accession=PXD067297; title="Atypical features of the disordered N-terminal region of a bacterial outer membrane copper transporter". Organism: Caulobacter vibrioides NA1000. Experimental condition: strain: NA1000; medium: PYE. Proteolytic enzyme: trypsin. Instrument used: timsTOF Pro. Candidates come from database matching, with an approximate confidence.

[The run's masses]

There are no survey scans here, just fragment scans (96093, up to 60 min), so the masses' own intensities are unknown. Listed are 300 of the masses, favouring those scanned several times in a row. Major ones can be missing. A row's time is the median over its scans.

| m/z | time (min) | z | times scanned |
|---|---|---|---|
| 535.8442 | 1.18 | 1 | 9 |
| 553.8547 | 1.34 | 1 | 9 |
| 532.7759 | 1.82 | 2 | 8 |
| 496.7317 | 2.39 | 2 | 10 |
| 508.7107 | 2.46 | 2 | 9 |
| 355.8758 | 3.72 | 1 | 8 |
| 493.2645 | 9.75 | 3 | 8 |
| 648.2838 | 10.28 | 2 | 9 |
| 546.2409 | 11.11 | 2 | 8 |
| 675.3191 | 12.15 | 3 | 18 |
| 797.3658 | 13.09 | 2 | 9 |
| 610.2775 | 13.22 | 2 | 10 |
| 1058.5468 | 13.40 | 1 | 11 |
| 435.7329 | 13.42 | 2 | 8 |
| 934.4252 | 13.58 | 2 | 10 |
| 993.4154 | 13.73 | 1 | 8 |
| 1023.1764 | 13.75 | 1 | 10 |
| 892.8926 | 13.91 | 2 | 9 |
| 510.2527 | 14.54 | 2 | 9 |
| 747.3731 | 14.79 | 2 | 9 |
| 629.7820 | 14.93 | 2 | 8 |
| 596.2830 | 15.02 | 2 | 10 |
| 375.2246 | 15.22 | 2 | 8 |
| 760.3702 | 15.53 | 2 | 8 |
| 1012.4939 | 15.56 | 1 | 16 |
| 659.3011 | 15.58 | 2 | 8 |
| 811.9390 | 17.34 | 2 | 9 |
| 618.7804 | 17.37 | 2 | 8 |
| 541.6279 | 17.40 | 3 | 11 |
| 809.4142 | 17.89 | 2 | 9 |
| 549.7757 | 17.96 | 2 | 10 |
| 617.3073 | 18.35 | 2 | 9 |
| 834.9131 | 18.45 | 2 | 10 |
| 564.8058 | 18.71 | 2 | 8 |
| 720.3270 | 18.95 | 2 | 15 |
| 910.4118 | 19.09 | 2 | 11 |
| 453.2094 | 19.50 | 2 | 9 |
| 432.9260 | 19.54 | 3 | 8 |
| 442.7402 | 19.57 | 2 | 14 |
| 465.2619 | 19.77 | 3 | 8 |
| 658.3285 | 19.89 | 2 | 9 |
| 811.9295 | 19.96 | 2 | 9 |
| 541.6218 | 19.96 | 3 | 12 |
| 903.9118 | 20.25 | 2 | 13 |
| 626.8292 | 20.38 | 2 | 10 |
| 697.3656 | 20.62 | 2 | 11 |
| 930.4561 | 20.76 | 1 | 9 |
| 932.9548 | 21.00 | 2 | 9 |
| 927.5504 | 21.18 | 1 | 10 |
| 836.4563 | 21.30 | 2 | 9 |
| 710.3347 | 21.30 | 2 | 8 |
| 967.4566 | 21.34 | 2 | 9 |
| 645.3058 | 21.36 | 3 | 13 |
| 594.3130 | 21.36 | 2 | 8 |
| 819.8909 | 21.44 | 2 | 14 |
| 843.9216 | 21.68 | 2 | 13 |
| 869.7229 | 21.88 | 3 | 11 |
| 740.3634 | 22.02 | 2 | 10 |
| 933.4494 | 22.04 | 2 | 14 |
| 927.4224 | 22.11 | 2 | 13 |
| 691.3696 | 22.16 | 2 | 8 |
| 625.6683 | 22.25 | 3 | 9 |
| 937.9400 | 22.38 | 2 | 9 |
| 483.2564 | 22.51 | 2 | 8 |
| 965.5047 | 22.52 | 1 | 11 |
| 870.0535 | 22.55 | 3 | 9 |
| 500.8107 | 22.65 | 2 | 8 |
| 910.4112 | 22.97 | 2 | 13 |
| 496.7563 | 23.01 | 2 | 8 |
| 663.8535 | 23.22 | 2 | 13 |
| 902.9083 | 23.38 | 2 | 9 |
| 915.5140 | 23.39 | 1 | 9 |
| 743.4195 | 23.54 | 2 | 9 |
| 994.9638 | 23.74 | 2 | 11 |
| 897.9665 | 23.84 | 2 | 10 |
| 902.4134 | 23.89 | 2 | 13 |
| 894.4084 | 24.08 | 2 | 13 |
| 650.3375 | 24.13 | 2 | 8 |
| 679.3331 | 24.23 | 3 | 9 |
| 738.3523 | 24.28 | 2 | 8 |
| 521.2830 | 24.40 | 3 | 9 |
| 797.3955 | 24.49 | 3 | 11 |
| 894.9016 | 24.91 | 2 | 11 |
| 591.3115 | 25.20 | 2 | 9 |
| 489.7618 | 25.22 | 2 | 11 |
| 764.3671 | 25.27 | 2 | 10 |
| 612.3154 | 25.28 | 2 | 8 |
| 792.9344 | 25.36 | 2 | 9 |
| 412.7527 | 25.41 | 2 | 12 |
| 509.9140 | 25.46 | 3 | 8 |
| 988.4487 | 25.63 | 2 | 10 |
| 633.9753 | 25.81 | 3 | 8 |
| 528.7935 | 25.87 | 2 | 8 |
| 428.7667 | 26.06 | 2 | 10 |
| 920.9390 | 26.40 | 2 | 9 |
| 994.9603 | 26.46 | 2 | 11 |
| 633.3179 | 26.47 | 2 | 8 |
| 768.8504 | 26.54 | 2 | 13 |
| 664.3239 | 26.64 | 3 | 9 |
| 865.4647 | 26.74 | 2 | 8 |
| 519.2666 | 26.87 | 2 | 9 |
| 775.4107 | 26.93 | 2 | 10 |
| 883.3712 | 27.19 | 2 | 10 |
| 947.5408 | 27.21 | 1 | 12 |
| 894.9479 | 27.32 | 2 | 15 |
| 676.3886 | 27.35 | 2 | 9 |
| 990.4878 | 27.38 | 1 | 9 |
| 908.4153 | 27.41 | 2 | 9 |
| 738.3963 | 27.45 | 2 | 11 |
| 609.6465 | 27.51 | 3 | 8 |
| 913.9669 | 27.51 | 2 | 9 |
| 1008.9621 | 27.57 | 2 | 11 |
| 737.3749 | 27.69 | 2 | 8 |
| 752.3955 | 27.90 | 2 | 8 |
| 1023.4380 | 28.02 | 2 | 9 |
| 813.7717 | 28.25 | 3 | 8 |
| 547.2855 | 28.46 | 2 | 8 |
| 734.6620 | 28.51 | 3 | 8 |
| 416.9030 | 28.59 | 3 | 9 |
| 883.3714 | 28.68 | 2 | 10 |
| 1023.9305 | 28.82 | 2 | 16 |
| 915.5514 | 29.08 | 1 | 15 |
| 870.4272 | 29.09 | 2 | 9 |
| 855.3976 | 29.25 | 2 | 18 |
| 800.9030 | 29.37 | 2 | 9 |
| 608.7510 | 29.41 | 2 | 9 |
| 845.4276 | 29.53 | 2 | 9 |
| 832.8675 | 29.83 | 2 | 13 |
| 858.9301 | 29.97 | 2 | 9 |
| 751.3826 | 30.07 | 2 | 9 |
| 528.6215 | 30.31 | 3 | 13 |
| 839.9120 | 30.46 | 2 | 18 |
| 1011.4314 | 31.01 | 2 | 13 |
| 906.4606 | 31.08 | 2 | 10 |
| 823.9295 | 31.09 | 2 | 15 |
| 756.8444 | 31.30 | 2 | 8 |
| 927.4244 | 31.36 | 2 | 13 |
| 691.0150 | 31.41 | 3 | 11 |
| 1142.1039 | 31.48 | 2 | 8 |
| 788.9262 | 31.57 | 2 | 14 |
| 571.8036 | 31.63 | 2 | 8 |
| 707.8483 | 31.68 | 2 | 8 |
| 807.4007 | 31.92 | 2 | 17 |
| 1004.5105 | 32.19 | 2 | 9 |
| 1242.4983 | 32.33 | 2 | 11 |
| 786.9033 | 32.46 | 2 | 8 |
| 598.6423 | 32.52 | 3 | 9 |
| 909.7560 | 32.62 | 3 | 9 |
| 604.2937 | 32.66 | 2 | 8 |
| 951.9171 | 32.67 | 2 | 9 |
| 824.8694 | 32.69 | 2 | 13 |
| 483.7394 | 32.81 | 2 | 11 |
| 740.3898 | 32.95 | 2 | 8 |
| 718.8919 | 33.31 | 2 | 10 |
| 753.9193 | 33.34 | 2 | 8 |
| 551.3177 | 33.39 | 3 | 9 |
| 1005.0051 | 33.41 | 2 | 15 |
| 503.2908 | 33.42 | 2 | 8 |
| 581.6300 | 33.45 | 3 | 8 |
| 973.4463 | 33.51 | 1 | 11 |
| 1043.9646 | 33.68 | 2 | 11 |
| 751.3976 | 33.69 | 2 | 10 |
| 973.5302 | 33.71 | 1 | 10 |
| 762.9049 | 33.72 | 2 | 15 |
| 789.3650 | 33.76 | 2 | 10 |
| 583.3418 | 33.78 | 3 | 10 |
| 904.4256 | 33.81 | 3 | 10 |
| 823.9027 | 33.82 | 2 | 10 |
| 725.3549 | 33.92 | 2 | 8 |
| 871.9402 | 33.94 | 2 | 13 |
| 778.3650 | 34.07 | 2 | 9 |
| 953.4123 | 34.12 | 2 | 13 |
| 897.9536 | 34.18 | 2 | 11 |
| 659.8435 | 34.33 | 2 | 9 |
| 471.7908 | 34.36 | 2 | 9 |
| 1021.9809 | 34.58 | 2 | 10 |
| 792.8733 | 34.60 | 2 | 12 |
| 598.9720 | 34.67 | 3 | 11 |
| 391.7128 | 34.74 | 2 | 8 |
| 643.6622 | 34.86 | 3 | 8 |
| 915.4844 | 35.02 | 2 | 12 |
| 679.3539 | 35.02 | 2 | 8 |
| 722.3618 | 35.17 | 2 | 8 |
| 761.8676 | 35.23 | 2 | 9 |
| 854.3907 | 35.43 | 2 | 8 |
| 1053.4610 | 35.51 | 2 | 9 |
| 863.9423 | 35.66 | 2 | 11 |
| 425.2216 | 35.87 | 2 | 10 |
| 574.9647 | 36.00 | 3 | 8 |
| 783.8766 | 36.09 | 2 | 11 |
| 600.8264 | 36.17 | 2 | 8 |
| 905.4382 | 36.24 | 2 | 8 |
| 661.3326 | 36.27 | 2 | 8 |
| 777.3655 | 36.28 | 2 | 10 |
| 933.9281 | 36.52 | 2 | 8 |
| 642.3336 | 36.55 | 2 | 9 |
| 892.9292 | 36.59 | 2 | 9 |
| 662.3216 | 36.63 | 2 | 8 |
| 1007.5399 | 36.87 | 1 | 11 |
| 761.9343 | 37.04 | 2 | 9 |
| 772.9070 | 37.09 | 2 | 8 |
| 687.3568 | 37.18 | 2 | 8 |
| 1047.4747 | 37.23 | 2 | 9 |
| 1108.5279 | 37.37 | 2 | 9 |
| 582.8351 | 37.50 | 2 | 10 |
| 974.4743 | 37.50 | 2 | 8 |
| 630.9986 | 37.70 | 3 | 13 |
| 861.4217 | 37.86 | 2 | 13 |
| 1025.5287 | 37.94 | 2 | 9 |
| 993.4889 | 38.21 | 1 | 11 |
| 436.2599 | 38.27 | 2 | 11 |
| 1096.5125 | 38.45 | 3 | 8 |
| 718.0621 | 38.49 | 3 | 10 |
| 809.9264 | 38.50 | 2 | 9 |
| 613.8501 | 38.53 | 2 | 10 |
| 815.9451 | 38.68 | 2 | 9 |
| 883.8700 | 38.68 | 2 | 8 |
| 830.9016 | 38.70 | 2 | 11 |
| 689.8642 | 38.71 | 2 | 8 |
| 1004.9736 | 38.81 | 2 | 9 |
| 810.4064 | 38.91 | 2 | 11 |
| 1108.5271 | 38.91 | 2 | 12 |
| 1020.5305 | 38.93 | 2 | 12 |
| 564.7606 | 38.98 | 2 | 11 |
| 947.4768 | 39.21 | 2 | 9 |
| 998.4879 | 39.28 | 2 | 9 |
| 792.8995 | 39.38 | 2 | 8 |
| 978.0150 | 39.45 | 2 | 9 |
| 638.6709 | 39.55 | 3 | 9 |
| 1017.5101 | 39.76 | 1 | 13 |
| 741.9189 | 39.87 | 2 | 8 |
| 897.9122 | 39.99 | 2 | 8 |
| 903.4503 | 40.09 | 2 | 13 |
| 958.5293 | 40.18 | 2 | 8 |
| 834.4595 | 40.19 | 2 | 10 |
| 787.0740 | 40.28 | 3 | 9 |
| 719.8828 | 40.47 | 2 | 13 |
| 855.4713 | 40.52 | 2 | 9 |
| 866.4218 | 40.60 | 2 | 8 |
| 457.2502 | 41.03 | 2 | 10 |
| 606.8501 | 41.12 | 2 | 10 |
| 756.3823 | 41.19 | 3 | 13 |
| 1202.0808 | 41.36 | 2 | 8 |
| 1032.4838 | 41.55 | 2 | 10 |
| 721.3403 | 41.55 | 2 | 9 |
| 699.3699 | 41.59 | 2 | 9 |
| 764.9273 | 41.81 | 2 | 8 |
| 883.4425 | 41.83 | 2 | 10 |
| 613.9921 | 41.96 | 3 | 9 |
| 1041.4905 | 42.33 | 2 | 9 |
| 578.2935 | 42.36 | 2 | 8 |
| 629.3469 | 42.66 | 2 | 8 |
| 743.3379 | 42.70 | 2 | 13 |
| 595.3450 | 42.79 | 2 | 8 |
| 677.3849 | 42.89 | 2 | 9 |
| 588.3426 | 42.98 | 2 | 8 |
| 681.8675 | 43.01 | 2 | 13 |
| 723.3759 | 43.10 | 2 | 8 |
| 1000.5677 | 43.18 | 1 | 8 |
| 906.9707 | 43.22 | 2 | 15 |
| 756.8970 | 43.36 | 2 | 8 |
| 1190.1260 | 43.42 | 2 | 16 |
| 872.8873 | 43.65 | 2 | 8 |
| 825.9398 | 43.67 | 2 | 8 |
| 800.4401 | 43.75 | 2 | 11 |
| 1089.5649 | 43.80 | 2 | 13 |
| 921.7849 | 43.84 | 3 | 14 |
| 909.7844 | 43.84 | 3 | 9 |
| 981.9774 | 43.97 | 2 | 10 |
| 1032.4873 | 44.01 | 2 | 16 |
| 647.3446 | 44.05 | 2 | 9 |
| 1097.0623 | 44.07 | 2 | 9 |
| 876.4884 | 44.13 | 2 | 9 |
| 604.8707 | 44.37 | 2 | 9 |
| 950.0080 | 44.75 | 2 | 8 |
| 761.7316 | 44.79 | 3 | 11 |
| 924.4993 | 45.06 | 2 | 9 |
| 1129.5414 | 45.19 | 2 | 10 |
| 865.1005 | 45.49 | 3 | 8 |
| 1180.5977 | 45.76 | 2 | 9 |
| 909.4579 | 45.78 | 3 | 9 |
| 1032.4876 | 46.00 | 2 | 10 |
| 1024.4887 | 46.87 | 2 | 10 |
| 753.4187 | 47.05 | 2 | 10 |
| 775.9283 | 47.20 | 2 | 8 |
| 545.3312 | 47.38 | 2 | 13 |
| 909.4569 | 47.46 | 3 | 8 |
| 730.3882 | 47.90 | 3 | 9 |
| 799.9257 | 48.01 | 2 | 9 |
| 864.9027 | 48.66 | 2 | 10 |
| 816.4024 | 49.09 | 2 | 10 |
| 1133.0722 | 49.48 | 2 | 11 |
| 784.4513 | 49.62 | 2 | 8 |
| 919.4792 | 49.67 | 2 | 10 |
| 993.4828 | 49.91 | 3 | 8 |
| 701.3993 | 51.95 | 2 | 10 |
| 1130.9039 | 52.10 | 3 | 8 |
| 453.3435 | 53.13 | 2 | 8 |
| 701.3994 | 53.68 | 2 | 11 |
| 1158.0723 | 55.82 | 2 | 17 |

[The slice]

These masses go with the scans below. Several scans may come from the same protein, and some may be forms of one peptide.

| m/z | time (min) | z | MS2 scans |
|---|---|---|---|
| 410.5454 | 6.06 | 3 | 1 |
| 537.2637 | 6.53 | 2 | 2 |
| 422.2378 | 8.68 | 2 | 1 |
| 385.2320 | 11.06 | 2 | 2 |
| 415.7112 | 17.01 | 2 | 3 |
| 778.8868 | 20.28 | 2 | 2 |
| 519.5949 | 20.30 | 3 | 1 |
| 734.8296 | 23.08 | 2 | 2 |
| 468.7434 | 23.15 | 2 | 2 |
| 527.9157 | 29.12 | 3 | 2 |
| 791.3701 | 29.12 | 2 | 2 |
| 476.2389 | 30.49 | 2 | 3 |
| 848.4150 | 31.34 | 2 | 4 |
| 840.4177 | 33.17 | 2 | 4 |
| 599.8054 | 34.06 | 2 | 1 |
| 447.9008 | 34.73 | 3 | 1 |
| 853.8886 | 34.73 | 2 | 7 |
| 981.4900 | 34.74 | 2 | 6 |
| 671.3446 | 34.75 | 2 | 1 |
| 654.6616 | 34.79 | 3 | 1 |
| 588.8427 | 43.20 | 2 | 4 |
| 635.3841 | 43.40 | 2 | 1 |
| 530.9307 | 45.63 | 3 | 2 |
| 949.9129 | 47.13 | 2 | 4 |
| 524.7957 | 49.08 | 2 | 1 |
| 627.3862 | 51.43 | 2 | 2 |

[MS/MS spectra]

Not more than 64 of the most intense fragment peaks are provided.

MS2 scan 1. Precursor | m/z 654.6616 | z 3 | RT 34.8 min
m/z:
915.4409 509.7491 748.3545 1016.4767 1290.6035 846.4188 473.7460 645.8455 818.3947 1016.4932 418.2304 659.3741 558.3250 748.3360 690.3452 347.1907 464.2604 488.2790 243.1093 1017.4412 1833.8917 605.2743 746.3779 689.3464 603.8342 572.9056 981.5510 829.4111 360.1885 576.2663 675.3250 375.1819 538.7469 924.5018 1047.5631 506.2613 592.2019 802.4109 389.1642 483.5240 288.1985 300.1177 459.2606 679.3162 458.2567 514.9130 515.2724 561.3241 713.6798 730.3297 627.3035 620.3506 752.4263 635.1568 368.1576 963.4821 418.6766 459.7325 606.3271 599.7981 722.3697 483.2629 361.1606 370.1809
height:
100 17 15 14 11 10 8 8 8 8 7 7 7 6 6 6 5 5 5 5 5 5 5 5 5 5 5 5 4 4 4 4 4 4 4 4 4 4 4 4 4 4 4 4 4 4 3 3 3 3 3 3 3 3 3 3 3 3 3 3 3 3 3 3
Best hit: TASEPVYVVTPEEAAAAEK - 0.90
From: Membrane alanine aminopeptidase (CCNA_01202, A0A0H3C5Y0)
Labelled peaks: y3 347.1907, y4 418.2304, y7 689.3464, y8 818.3947, y9 915.4409, y10 1016.4932, b4 389.1642, b7 748.3545, b7-H2O 730.3297, b8-H2O 829.4111, int. PVYV 459.2606, int. PVYVV 558.3250, int. PVYVVT 659.3741

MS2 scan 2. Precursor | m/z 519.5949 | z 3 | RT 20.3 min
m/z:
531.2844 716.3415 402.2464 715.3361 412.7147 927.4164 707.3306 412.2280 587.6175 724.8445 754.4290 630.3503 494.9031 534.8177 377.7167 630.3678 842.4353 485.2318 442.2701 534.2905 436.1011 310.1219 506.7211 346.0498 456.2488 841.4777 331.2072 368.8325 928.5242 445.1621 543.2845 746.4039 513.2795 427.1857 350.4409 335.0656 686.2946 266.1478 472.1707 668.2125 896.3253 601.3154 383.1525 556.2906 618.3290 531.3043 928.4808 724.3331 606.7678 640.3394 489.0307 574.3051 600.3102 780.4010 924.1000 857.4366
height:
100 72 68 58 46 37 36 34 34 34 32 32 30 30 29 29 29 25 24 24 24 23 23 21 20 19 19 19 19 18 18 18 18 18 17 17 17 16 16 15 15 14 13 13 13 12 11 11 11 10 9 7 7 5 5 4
Best hit: ARLDSGDPDVEAGVR - 0.99
From: Membrane alanine aminopeptidase (CCNA_01202, A0A0H3C5Y0)
Labelled peaks: y3 331.2072, y4 402.2464, y5 531.2844, y5++ 266.1478, y6 630.3503, y8 842.4353, b4 456.2488, b5 543.2845, b6 600.3102, b7 715.3361, b9 927.4164, y5-H2O 513.2795, y8-H2O++ 412.7147

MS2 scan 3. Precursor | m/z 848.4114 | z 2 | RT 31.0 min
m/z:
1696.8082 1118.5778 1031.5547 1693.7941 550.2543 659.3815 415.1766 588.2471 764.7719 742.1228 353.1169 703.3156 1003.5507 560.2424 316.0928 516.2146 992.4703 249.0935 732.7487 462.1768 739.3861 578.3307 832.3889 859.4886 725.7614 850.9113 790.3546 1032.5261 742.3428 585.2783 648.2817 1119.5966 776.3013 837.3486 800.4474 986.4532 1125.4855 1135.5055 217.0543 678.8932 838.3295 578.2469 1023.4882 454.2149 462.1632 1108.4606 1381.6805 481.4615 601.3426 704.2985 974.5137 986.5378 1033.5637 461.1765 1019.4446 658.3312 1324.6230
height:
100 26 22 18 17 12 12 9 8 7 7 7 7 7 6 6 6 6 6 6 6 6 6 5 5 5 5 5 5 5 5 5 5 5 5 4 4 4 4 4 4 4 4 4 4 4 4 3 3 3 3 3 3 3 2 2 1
Best hit: M(ox)TETVSGDSISLGQVR - 0.90
From: Membrane alanine aminopeptidase (CCNA_01202, A0A0H3C5Y0)
Labelled peaks: y6 659.3815, y8 859.4886, y9 974.5137, y10 1031.5547, y11 1118.5778, b2 249.0935, b5 578.2469, b4-H2O 461.1765, b5-H2O 560.2424, b7-H2O 704.2985, b10-H2O 1019.4446, a5 550.2543

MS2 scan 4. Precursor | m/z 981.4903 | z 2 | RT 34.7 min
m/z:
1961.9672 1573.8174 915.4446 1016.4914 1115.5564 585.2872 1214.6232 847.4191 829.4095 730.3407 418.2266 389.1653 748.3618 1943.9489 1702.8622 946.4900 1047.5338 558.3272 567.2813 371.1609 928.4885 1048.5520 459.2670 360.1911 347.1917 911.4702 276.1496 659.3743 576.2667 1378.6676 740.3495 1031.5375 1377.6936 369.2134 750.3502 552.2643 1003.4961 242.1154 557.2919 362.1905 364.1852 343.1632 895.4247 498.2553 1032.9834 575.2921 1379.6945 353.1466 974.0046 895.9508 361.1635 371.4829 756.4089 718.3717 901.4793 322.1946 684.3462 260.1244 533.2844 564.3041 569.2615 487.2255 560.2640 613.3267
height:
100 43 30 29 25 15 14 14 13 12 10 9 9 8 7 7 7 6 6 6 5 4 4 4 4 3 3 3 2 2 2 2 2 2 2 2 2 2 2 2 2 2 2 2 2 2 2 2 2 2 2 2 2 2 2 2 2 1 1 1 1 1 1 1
The same neutral mass as scan 1, at another charge and at about the same time. Shared peaks include scan 1's b4, b7, y3, y4, y9 and y10.
Best hit: TASEPVYVVTPEEAAAAEK - 0.99
From: Membrane alanine aminopeptidase (CCNA_01202, A0A0H3C5Y0)
Labelled peaks: y3 347.1917, y4 418.2266, y9 915.4446, y10 1016.4914, y11 1115.5564, y12 1214.6232, y13 1377.6936, y15 1573.8174, y16 1702.8622, b3 260.1244, b4 389.1653, b6 585.2872, b7 748.3618, b8 847.4191, b9 946.4900, b10 1047.5338, b3-H2O 242.1154, b4-H2O 371.1609, b6-H2O 567.2813, b7-H2O 730.3407, b8-H2O 829.4095, b9-H2O 928.4885, a6 557.2919, prec 1961.9672, int. EAAA 343.1632, int. PVY 360.1911, int. PVYVV 558.3272, int. PVYVVT 659.3743

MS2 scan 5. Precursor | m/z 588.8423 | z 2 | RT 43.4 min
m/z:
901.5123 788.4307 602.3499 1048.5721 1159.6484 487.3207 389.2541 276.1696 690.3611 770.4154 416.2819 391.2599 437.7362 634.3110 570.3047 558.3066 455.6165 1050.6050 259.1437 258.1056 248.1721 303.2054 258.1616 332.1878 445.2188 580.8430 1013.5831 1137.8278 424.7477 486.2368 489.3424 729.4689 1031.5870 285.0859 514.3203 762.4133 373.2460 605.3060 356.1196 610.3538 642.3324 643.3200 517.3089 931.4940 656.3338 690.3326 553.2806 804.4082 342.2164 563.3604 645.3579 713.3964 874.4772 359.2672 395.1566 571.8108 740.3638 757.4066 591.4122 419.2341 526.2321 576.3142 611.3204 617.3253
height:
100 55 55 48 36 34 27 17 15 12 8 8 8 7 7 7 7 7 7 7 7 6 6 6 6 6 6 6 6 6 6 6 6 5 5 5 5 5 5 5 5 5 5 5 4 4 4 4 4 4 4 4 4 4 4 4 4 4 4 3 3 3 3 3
Best hit: KFIWDALGVK - 0.99
From: Membrane alanine aminopeptidase (CCNA_01202, A0A0H3C5Y0)
Labelled peaks: y3 303.2054, y4 416.2819, y5 487.3207, y6 602.3499, y7 788.4307, y8 901.5123, y9 1048.5721, b2 276.1696, b3 389.2541, b5 690.3611, b7 874.4772, b7++ 437.7362, b8 931.4940, y7-H2O 770.4154, b2-H2O 258.1616, b2-NH3 259.1437, b4-NH3 558.3066, a2 248.1721, int. IWDA 486.2368

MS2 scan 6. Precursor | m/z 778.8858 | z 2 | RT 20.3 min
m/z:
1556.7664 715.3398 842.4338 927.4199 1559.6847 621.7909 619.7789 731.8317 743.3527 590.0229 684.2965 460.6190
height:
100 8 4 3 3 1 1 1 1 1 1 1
The same neutral mass as scan 2, in a different charge state and at about the same time. Shared peaks include that scan's b7, b9 and y8.
Best hit: ARLDSGDPDVEAGVR - 0.60
From: Membrane alanine aminopeptidase (CCNA_01202, A0A0H3C5Y0), if the peptide is right
Labelled peaks: y8 842.4338, b7 715.3398, b9 927.4199, prec 1556.7664

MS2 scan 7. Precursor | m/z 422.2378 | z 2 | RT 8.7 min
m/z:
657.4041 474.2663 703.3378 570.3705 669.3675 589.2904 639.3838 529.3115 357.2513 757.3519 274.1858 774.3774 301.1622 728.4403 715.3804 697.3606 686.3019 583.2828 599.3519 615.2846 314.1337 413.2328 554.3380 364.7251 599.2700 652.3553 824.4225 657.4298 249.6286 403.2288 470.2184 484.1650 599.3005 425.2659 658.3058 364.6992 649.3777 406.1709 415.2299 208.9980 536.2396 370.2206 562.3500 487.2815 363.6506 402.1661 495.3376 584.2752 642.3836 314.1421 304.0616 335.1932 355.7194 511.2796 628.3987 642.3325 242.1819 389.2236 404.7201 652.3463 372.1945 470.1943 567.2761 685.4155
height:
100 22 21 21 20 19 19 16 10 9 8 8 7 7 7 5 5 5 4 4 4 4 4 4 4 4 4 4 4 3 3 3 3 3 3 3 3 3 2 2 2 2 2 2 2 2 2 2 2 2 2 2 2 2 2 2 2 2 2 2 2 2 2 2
Best hit: DASGRPLK - 0.99
From: Membrane alanine aminopeptidase (CCNA_01202, A0A0H3C5Y0)
Labelled peaks: y3 357.2513, y5 570.3705, y6 657.4041, y7 728.4403, y7++ 364.7251, b6 584.2752, b7 697.3606, y4-H2O 495.3376, y7-H2O++ 355.7194, b5-NH3 470.1943, a7 669.3675, prec-H2O++ 413.2328, int. SGR 301.1622

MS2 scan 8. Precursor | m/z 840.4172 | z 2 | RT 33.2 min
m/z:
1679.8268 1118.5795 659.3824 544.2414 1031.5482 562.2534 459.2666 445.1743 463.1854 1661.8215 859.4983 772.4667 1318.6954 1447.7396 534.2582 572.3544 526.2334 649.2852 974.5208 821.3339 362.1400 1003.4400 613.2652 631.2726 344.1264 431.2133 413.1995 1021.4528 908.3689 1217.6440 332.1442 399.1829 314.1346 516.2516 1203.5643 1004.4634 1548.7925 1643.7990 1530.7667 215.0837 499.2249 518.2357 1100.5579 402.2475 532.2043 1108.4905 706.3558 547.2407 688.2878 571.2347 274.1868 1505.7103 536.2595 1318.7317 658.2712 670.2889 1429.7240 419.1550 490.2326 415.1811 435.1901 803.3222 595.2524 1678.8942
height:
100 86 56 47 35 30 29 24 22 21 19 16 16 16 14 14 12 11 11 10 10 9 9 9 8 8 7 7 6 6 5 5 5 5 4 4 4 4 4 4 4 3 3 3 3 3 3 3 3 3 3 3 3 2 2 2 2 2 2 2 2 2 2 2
Against scan 3, the neutral mass is about 15.99 Da lighter. Shared peaks include that scan's y6, y8, y9, y10 and y11. Moved by the same mass: scan 3's b5 to 562.2534.
Best hit: MTETVSGDSISLGQVR - 0.99
From: Membrane alanine aminopeptidase (CCNA_01202, A0A0H3C5Y0)
Labelled peaks: y2 274.1868, y3 402.2475, y4 459.2666, y5 572.3544, y6 659.3824, y7 772.4667, y8 859.4983, y9 974.5208, y10 1031.5482, y11 1118.5795, y12 1217.6440, y13 1318.6954, y14 1447.7396, y15 1548.7925, b3 362.1400, b4 463.1854, b5 562.2534, b6 649.2852, b8 821.3339, b9 908.3689, b10 1021.4528, b11 1108.4905, b15 1505.7103, y14-H2O 1429.7240, y15-H2O 1530.7667, b2-H2O 215.0837, b3-H2O 344.1264, b4-H2O 445.1743, b5-H2O 544.2414, b6-H2O 631.2726, b8-H2O 803.3222, b10-H2O 1003.4400, b12-H2O 1203.5643, a4 435.1901, a5 534.2582, prec 1679.8268, int. TET-H2O 314.1346, int. TET 332.1442, int. TETV 431.2133

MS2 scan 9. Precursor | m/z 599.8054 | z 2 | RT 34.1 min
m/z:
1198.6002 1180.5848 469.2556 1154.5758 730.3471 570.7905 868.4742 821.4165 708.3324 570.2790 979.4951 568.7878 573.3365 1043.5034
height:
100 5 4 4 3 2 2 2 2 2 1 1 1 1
Best hit: RPTPYDFFR - 0.60
From: Membrane alanine aminopeptidase (CCNA_01202, A0A0H3C5Y0), if the peptide is right
Labelled peaks: y3 469.2556, b6 730.3471, prec 1198.6002

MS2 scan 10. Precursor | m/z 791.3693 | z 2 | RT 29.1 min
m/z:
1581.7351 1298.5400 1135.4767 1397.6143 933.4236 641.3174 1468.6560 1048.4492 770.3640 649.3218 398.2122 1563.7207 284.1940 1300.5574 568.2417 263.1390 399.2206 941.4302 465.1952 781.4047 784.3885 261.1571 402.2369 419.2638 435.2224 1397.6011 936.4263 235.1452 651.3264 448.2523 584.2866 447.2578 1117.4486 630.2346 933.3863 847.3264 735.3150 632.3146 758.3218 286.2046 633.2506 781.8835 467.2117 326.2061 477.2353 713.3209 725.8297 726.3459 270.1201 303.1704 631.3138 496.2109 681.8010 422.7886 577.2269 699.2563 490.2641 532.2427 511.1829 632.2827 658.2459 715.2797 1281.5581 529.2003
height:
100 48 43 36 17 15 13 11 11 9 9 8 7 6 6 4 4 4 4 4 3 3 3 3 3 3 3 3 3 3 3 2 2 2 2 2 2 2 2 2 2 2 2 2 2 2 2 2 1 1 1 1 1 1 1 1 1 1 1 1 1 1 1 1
Best hit: LAVYSDYEGWHNK - 0.99
From: Membrane alanine aminopeptidase (CCNA_01202, A0A0H3C5Y0)
Labelled peaks: y2 261.1571, y3 398.2122, y4 584.2866, y5 641.3174, y6 770.3640, y7 933.4236, y7++ 467.2117, y8 1048.4492, y9 1135.4767, y9++ 568.2417, y10 1298.5400, y11 1397.6143, y12 1468.6560, b3 284.1940, b4 447.2578, b6 649.3218, b8 941.4302, y9-H2O 1117.4486, y12-H2O++ 725.8297, b6-H2O 631.3138, a4 419.2638, prec 1581.7351, int. VY-CO 235.1452, int. VY 263.1390, int. VYSD 465.1952

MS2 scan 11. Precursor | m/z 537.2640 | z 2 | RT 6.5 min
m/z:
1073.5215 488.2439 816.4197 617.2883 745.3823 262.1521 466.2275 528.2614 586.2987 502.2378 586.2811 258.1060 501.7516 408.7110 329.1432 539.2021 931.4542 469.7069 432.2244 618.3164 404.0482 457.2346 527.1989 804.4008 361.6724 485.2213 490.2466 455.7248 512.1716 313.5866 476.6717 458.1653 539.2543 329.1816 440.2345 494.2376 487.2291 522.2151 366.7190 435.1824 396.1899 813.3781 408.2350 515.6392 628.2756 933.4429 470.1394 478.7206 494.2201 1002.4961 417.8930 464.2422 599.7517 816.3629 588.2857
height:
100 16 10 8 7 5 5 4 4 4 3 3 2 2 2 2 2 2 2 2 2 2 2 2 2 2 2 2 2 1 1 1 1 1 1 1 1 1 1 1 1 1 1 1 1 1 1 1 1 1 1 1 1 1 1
Best hit: AADAKEPESR - 0.99
From: Membrane alanine aminopeptidase (CCNA_01202, A0A0H3C5Y0)
Labelled peaks: y2 262.1521, y4 488.2439, y5 617.2883, y6 745.3823, y7 816.4197, y7++ 408.7110, y8 931.4542, y8++ 466.2275, y9 1002.4961, y9++ 501.7516, b3 258.1060, b4 329.1432, b5 457.2346, b6 586.2811, prec-H2O++ 528.2614, prec 1073.5215, int. AKE 329.1816

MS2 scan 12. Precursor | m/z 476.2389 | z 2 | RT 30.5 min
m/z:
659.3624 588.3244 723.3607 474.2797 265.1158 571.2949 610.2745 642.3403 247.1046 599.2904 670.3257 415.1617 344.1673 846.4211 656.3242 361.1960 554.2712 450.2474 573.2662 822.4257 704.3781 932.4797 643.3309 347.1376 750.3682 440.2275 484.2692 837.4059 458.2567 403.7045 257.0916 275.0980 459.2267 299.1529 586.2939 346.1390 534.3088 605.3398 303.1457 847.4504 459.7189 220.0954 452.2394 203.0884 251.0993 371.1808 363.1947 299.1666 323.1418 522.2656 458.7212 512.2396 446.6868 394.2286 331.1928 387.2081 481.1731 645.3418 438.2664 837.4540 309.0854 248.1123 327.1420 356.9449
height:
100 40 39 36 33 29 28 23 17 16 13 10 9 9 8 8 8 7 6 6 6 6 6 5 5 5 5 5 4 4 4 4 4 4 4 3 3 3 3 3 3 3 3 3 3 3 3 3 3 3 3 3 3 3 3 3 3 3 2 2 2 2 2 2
Best hit: EYANLWR - 0.99
From: Membrane alanine aminopeptidase (CCNA_01202, A0A0H3C5Y0)
Labelled peaks: y2 361.1960, y3 474.2797, y4 588.3244, y5 659.3624, y6 822.4257, y2-NH3 344.1673, y4-NH3 571.2949, y5-NH3 642.3403, b3-H2O 346.1390, b5-H2O 573.2662, a2 265.1158

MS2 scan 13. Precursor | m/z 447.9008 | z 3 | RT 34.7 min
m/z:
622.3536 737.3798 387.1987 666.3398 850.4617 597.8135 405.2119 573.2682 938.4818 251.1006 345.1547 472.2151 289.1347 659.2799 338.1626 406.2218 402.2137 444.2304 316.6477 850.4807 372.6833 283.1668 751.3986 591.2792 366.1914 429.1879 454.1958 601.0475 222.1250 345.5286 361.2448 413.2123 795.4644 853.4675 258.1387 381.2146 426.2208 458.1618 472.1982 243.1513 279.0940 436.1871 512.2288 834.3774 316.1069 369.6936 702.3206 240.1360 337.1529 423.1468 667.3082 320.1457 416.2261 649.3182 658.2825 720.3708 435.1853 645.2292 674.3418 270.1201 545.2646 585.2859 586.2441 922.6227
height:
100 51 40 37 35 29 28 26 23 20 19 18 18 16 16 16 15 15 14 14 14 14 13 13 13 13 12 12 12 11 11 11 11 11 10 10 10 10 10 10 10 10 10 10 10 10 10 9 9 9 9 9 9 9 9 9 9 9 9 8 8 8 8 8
Best hit: FKEWEGGFTIK - 0.99
From: Membrane alanine aminopeptidase (CCNA_01202, A0A0H3C5Y0)
Labelled peaks: y3 361.2448, y5++ 283.1668, y6 622.3536, y7 751.3986, y10++ 597.8135, b3 405.2119, b7 834.3774, b3-H2O 387.1987, b5-H2O 702.3206, int. KEWE 573.2682

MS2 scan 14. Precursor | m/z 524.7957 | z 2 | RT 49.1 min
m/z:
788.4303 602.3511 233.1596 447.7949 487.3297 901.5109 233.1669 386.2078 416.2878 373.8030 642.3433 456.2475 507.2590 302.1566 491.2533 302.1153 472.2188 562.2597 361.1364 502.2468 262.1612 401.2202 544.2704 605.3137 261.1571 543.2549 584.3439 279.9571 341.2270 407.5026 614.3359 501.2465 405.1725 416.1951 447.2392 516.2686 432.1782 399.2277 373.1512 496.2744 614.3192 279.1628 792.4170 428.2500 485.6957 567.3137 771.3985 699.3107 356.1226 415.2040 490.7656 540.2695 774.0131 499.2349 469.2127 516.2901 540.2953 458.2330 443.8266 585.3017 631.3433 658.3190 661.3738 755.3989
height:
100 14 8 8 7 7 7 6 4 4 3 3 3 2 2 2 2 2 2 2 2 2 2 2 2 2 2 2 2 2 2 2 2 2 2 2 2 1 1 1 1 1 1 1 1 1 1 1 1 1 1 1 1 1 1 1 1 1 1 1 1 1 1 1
Against scan 5, the neutral mass is about 128.09 Da lighter. Shared peaks include scan 5's y4, y5, y6, y7 and y8. Shifted by that mass: that scan's b3 to 261.1571 (b2 here), b5 to 562.2597 (b4 here).
Best hit: FIWDALGVK - 0.99
From: Membrane alanine aminopeptidase (CCNA_01202, A0A0H3C5Y0)
Labelled peaks: y4 416.2878, y5 487.3297, y6 602.3511, y7 788.4303, y8 901.5109, b2 261.1571, b3 447.2392, b4 562.2597, y6-H2O 584.3439, y7-NH3 771.3985, y7-NH3++ 386.2078, a2 233.1669, prec-NH3++ 516.2901, int. WD 302.1153, int. WDA 373.1512

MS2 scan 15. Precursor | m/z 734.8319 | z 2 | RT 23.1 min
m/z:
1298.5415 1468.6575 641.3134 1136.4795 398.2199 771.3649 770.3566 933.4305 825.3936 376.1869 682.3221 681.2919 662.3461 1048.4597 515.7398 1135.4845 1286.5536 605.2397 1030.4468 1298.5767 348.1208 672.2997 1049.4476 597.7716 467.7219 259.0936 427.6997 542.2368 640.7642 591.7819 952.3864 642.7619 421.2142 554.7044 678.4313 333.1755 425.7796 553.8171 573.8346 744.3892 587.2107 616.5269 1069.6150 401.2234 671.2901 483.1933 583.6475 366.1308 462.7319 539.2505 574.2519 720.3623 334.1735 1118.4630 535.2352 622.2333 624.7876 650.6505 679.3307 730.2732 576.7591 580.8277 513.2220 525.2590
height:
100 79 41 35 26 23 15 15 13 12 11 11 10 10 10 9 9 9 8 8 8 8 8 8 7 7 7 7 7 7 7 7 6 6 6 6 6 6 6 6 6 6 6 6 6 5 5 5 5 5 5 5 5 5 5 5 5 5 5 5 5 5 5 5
Against scan 10, this peptide measures about 113.07 Da lighter. Shared peaks include that scan's y3, y5, y6, y7, y8, y9 and y10. Shifted by that mass: that scan's b4 to 334.1735 (b3 here).
Best hit: AVYSDYEGWHNK - 0.99
From: Membrane alanine aminopeptidase (CCNA_01202, A0A0H3C5Y0)
Labelled peaks: y3 398.2199, y5 641.3134, y6 770.3566, y7 933.4305, y8 1048.4597, y9 1135.4845, y10 1298.5415, b3 334.1735, b4 421.2142, y8-H2O 1030.4468, y9-NH3 1118.4630, y10-H2O++ 640.7642, b6-H2O 681.2919, prec 1468.6575, int. YSD-H2O 348.1208, int. YSD 366.1308

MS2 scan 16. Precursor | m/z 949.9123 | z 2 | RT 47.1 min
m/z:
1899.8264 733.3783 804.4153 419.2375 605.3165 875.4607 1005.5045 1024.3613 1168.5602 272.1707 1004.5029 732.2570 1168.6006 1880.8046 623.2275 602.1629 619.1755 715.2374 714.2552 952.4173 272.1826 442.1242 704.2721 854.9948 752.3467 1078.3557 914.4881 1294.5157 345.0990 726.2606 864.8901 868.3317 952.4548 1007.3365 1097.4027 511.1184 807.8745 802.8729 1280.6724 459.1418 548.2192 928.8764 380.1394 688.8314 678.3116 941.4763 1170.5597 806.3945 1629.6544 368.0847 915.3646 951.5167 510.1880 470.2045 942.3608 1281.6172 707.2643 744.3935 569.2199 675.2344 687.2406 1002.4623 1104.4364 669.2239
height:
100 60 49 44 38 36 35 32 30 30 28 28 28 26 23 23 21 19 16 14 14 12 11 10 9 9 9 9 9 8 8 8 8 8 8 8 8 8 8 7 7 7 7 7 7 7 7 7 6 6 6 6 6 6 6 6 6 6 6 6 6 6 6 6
Best hit: GDDGNC(cam)IYEAAQWFPR - 0.99
From: Membrane alanine aminopeptidase (CCNA_01202, A0A0H3C5Y0)
Labelled peaks: y2 272.1707, y3 419.2375, y4 605.3165, y5 733.3783, y6 804.4153, y7 875.4607, y8 1004.5029, b4 345.0990, b5 459.1418, b6 619.1755, b7 732.2570, b9 1024.3613, b12 1294.5157, b5-NH3 442.1242, b6-NH3 602.1629, b7-H2O 714.2552, b7-NH3 715.2374, b9-NH3 1007.3365

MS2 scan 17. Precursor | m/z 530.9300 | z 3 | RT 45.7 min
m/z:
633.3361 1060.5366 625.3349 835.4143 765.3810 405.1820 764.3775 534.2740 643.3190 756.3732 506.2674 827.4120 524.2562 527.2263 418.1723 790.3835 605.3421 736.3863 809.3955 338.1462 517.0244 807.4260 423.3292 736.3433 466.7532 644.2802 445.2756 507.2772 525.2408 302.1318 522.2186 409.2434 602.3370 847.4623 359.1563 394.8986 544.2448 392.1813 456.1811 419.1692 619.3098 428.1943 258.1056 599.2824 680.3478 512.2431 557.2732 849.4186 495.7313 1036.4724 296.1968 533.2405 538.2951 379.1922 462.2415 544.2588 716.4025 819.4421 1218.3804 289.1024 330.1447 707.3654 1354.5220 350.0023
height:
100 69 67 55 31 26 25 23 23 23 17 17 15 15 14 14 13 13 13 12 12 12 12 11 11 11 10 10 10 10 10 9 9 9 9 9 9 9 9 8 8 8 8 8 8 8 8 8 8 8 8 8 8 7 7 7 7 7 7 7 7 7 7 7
Best hit: AEHPVVMAMSFFPK - 0.99
From: Membrane alanine aminopeptidase (CCNA_01202, A0A0H3C5Y0)
Labelled peaks: y5 625.3349, y6 756.3732, y7 827.4120, b3 338.1462, b6 633.3361, b7 764.3775, b8 835.4143, y7-H2O 809.3955, a6 605.3421, a7 736.3863, int. PVV 296.1968

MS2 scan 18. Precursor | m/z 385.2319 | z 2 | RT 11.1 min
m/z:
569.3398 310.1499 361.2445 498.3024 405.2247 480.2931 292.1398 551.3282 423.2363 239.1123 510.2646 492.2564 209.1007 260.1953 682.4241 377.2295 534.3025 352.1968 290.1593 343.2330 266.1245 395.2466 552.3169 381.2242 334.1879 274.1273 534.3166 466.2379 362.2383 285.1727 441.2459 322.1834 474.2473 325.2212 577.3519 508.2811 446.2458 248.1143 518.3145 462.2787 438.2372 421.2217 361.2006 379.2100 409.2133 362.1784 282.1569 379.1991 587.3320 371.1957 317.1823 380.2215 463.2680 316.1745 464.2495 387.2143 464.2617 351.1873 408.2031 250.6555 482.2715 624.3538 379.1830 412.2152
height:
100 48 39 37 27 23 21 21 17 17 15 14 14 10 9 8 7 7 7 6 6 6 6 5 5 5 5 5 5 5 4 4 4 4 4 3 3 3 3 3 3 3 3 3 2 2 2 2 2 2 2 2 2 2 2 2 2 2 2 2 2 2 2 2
Best hit: SIAHTLK - 0.99
From: Membrane alanine aminopeptidase (CCNA_01202, A0A0H3C5Y0)
Labelled peaks: y2 260.1953, y3 361.2445, y4 498.3024, y5 569.3398, y5++ 285.1727, y6 682.4241, b4 409.2133, b5 510.2646, y3-H2O 343.2330, y4-H2O 480.2931, y5-H2O 551.3282, y5-NH3 552.3169, b5-H2O 492.2564, a4 381.2242, a5 482.2715, int. AH 209.1007, int. HT 239.1123, int. AHT-H2O 292.1398, int. AHT 310.1499, int. HTL-H2O 334.1879, int. HTL 352.1968, int. IAHT 423.2363

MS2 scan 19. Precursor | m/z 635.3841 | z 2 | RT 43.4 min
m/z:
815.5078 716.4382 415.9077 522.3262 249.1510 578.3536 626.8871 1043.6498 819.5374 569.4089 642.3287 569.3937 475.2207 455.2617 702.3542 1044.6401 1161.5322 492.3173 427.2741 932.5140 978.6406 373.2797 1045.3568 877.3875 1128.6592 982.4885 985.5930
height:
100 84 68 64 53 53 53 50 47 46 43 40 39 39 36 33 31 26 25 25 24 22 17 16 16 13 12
Best hit: NIGGLVM(ox)PVILK - 0.99
From: Membrane alanine aminopeptidase (CCNA_01202, A0A0H3C5Y0)
Labelled peaks: y3 373.2797, y5 569.4089, y6 716.4382, y7 815.5078, y9 985.5930, y11++ 578.3536, b5 455.2617, y10-CH4SO 978.6406

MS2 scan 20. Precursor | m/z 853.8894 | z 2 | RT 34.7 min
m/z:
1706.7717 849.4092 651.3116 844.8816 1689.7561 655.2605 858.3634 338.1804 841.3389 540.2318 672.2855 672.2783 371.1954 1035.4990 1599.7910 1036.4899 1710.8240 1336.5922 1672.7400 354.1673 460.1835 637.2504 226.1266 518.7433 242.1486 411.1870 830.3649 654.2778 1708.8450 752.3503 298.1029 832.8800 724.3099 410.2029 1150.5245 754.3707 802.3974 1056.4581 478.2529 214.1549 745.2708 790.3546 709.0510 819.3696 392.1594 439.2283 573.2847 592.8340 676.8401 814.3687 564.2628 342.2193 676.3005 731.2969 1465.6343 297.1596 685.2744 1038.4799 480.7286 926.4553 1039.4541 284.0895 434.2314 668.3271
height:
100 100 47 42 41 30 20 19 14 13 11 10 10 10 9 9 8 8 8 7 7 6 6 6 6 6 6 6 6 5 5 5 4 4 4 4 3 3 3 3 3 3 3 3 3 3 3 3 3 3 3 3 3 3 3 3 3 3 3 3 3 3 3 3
Best hit: QLEGEDWPTPTDYR - 0.99
From: Membrane alanine aminopeptidase (CCNA_01202, A0A0H3C5Y0)
Labelled peaks: y2 338.1804, y5 651.3116, y6 752.3503, y7 849.4092, y8 1035.4990, y9 1150.5245, y11 1336.5922, y12 1465.6343, b2 242.1486, b3 371.1954, b6 672.2855, b7 858.3634, b9 1056.4581, y12-H2O++ 724.3099, b3-NH3 354.1673, b4-H2O 410.2029, b4-NH3 411.1870, b5-NH3 540.2318, b6-H2O 654.2778, b6-NH3 655.2605, b7-NH3 841.3389, b9-NH3 1039.4541, a2 214.1549, a7 830.3649, prec-H2O++ 844.8816, prec 1706.7717

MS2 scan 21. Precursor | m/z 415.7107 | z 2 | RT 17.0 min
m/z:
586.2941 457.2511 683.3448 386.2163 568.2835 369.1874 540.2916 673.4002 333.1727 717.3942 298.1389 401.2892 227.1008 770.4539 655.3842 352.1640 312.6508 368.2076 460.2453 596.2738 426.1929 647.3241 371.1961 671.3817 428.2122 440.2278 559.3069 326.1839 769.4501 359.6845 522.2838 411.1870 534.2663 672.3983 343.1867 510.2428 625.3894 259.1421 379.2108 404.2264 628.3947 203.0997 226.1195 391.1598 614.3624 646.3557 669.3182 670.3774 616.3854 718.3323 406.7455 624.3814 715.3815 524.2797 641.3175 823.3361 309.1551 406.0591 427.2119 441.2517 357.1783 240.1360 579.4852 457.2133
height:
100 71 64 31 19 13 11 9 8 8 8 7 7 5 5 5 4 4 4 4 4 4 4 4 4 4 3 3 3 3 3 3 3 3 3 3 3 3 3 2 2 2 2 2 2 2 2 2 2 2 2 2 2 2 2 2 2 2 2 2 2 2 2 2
Best hit: FPEAPNR - 0.99
From: Membrane alanine aminopeptidase (CCNA_01202, A0A0H3C5Y0)
Labelled peaks: y3 386.2163, y4 457.2511, y5 586.2941, y6 683.3448, y3-NH3 369.1874, y4-NH3 440.2278, y5-H2O 568.2835, y6-H2O++ 333.1727, int. PE 227.1008, int. PEA 298.1389

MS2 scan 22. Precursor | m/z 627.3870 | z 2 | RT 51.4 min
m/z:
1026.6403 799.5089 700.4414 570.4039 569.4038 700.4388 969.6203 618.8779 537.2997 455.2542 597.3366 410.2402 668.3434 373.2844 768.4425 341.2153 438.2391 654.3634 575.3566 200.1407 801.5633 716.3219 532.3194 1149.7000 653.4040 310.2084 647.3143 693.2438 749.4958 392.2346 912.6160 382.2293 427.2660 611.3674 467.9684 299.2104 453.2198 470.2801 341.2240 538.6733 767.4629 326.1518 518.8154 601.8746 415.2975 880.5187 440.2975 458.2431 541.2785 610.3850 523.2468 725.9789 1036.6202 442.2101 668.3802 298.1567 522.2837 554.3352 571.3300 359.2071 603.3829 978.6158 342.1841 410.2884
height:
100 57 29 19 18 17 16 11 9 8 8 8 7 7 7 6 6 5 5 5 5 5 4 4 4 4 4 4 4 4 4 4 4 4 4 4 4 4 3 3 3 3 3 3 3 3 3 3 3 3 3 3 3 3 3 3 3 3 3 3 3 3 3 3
Against scan 19, this peptide measures about 15.99 Da lighter. Recurring here: that scan's b5, y3 and y5. Moved by the same mass: scan 19's y6 to 700.4414, y7 to 799.5089, y9 to 969.6203.
Best hit: NIGGLVMPVILK - 0.99
From: Membrane alanine aminopeptidase (CCNA_01202, A0A0H3C5Y0)
Labelled peaks: y3 373.2844, y5 569.4038, y6 700.4414, y7 799.5089, y9 969.6203, y10 1026.6403, b5 455.2542, b6 554.3352, b5-NH3 438.2391, b6-NH3 537.2997, b7-NH3 668.3434, a2 200.1407, a5 427.2660, prec-NH3++ 618.8779

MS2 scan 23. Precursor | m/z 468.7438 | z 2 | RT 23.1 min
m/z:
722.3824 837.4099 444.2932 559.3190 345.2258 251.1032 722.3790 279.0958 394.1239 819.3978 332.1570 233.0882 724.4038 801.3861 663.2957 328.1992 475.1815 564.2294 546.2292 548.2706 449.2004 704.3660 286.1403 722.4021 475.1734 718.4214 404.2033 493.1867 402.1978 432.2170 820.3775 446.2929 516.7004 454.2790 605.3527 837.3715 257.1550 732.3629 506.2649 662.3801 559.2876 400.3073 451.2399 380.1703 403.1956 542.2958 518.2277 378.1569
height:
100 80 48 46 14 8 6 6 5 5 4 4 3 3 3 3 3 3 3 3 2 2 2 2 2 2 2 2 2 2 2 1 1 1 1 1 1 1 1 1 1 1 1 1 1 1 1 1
Best hit: VDYDVAVR - 0.99
From: Membrane alanine aminopeptidase (CCNA_01202, A0A0H3C5Y0)
Labelled peaks: y3 345.2258, y4 444.2932, y5 559.3190, y6 722.3824, y7 837.4099, b4 493.1867, b6 663.2957, y3-NH3 328.1992, y5-NH3 542.2958, y6-H2O 704.3660, y7-H2O 819.3978, y7-NH3 820.3775, b4-H2O 475.1815, int. DY-CO 251.1032, int. DY 279.0958, int. DVA 286.1403, int. DYD 394.1239, int. YDVA 449.2004

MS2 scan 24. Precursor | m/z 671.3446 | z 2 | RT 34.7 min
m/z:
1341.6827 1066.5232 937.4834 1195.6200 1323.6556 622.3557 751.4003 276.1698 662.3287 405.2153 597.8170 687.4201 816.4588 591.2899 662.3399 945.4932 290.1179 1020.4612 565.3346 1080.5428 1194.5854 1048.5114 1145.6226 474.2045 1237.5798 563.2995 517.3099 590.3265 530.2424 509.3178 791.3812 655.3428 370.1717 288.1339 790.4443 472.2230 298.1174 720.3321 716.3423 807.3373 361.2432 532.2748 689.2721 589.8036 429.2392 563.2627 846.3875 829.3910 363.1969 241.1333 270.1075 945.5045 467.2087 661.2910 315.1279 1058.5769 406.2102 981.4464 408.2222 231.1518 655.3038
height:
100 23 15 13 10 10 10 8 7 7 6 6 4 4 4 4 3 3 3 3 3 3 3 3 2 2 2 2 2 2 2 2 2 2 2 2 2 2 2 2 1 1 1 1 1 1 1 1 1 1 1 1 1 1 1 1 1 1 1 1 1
Same neutral mass as scan 13, at another charge and at about the same time. The peaks in common include that scan's b3, y3, y6, y7 and y10++.
Best hit: FKEWEGGFTIK - 0.99
From: Membrane alanine aminopeptidase (CCNA_01202, A0A0H3C5Y0)
Labelled peaks: y3 361.2432, y5 565.3346, y6 622.3557, y7 751.4003, y8 937.4834, y9 1066.5232, y10++ 597.8170, b2 276.1698, b3 405.2153, b4 591.2899, b5 720.3321, b8 981.4464, y9-H2O 1048.5114, a4 563.2995, prec-H2O++ 662.3399, prec 1341.6827

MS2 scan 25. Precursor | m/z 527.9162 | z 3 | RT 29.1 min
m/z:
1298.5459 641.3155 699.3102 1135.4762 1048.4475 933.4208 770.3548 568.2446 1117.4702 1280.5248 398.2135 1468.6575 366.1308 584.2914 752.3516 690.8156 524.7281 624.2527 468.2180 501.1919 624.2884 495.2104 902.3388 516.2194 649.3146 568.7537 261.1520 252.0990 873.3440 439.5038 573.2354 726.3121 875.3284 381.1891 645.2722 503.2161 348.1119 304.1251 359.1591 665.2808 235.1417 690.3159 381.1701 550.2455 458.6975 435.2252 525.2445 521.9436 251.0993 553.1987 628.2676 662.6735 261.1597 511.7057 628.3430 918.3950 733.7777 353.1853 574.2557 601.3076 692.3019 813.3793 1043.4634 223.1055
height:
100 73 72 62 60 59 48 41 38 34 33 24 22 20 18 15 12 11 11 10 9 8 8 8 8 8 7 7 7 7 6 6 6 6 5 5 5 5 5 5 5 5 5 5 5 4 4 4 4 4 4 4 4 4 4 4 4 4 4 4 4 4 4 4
Same neutral mass as scan 10, in a different charge state and at about the same time. Shared peaks include that scan's y5, y6, y7, y8, y9, y9++, y10 and y12.
Best hit: LAVYSDYEGWHNK - 0.99
From: Membrane alanine aminopeptidase (CCNA_01202, A0A0H3C5Y0)
Labelled peaks: y2 261.1520, y3 398.2135, y4 584.2914, y5 641.3155, y6 770.3548, y7 933.4208, y8 1048.4475, y8++ 524.7281, y9 1135.4762, y9++ 568.2446, y10 1298.5459, y11++ 699.3102, y12 1468.6575, b6 649.3146, y3-NH3 381.1891, y5-NH3 624.2884, y6-H2O 752.3516, y7-NH3++ 458.6975, y8-NH3++ 516.2194, y9-H2O 1117.4702, y10-H2O 1280.5248, y12-NH3++ 726.3121, int. YSD 366.1308, int. GWHN 495.2104

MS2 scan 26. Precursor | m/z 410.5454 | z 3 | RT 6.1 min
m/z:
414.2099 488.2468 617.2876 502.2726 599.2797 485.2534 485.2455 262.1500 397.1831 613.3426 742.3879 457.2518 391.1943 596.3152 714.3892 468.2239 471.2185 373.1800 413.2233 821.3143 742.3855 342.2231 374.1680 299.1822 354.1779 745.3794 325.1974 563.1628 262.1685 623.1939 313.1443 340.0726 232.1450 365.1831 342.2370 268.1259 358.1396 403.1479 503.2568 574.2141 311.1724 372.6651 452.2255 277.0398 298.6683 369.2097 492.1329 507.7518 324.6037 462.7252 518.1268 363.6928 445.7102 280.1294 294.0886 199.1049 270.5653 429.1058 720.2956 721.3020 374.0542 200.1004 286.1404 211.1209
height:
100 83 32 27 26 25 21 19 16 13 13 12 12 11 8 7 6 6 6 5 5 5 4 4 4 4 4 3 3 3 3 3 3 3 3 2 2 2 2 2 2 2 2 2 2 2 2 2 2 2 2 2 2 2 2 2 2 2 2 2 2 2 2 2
Compared with scan 11, the neutral mass is about 156.10 Da heavier. Shared peaks include that scan's y2, y4, y5 and y6. Shifted by that mass: that scan's b3 to 414.2099 (b4 here), b4 to 485.2455 (b5 here), b5 to 613.3426 (b6 here), b6 to 742.3855 (b7 here).
Best hit: RAADAKEPESR - 0.99
From: Membrane alanine aminopeptidase (CCNA_01202, A0A0H3C5Y0)
Labelled peaks: y2 262.1500, y3 391.1943, y4 488.2468, y5 617.2876, y6 745.3794, b3 299.1822, b4 414.2099, b5 485.2455, b6 613.3426, b7 742.3855, y3-H2O 373.1800, y3-NH3 374.1680, y4-NH3 471.2185, y5-H2O 599.2797, b2-NH3 211.1209, b4-NH3 397.1831, b5-NH3 468.2239, b6-NH3 596.3152, a5 457.2518, a7 714.3892

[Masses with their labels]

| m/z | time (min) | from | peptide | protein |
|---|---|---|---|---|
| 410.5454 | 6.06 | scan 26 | RAADAKEPESR | Membrane alanine aminopeptidase (A0A0H3C5Y0) |
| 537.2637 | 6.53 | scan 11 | AADAKEPESR | Membrane alanine aminopeptidase (A0A0H3C5Y0) |
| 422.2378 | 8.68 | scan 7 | DASGRPLK | Membrane alanine aminopeptidase (A0A0H3C5Y0) |
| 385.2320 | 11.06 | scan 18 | SIAHTLK | Membrane alanine aminopeptidase (A0A0H3C5Y0) |
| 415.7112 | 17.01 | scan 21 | FPEAPNR | Membrane alanine aminopeptidase (A0A0H3C5Y0) |
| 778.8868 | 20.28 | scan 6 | ARLDSGDPDVEAGVR (uncertain) | Membrane alanine aminopeptidase (A0A0H3C5Y0), if the peptide is right |
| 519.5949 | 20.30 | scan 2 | ARLDSGDPDVEAGVR | Membrane alanine aminopeptidase (A0A0H3C5Y0) |
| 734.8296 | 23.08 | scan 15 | AVYSDYEGWHNK | Membrane alanine aminopeptidase (A0A0H3C5Y0) |
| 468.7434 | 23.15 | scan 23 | VDYDVAVR | Membrane alanine aminopeptidase (A0A0H3C5Y0) |
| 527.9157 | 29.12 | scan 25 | LAVYSDYEGWHNK | Membrane alanine aminopeptidase (A0A0H3C5Y0) |
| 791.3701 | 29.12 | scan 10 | LAVYSDYEGWHNK | Membrane alanine aminopeptidase (A0A0H3C5Y0) |
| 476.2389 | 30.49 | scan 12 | EYANLWR | Membrane alanine aminopeptidase (A0A0H3C5Y0) |
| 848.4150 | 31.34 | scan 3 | M(ox)TETVSGDSISLGQVR | Membrane alanine aminopeptidase (A0A0H3C5Y0) |
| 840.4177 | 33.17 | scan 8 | MTETVSGDSISLGQVR | Membrane alanine aminopeptidase (A0A0H3C5Y0) |
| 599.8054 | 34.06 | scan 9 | RPTPYDFFR (uncertain) | Membrane alanine aminopeptidase (A0A0H3C5Y0), if the peptide is right |
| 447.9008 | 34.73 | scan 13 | FKEWEGGFTIK | Membrane alanine aminopeptidase (A0A0H3C5Y0) |
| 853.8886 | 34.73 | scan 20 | QLEGEDWPTPTDYR | Membrane alanine aminopeptidase (A0A0H3C5Y0) |
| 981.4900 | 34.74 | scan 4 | TASEPVYVVTPEEAAAAEK | Membrane alanine aminopeptidase (A0A0H3C5Y0) |
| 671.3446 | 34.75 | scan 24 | FKEWEGGFTIK | Membrane alanine aminopeptidase (A0A0H3C5Y0) |
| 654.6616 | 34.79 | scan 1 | TASEPVYVVTPEEAAAAEK | Membrane alanine aminopeptidase (A0A0H3C5Y0) |
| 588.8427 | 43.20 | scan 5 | KFIWDALGVK | Membrane alanine aminopeptidase (A0A0H3C5Y0) |
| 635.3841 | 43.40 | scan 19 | NIGGLVM(ox)PVILK | Membrane alanine aminopeptidase (A0A0H3C5Y0) |
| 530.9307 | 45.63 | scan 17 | AEHPVVMAMSFFPK | Membrane alanine aminopeptidase (A0A0H3C5Y0) |
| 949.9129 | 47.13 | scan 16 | GDDGNC(cam)IYEAAQWFPR | Membrane alanine aminopeptidase (A0A0H3C5Y0) |
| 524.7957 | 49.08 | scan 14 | FIWDALGVK | Membrane alanine aminopeptidase (A0A0H3C5Y0) |
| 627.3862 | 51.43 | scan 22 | NIGGLVMPVILK | Membrane alanine aminopeptidase (A0A0H3C5Y0) |

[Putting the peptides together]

- Scans 1, 2, 3, 4, 5, 7, 8, 10, 11, 12, 13, 14, 15, 16, 17, 18, 19, 20, 21, 22, 23, 24, 25 and 26: 19 peptides of Membrane alanine aminopeptidase (CCNA_01202, A0A0H3C5Y0). These scans cover residues 43-56, 71-78, 121-136, 141-151, 155-162, 214-242, 295-313, 339-348, 354-367, 380-386, 551-557, 602-627, 692-703 and 773-779 of its 807 residues. Scans 6 and 9 may belong here too.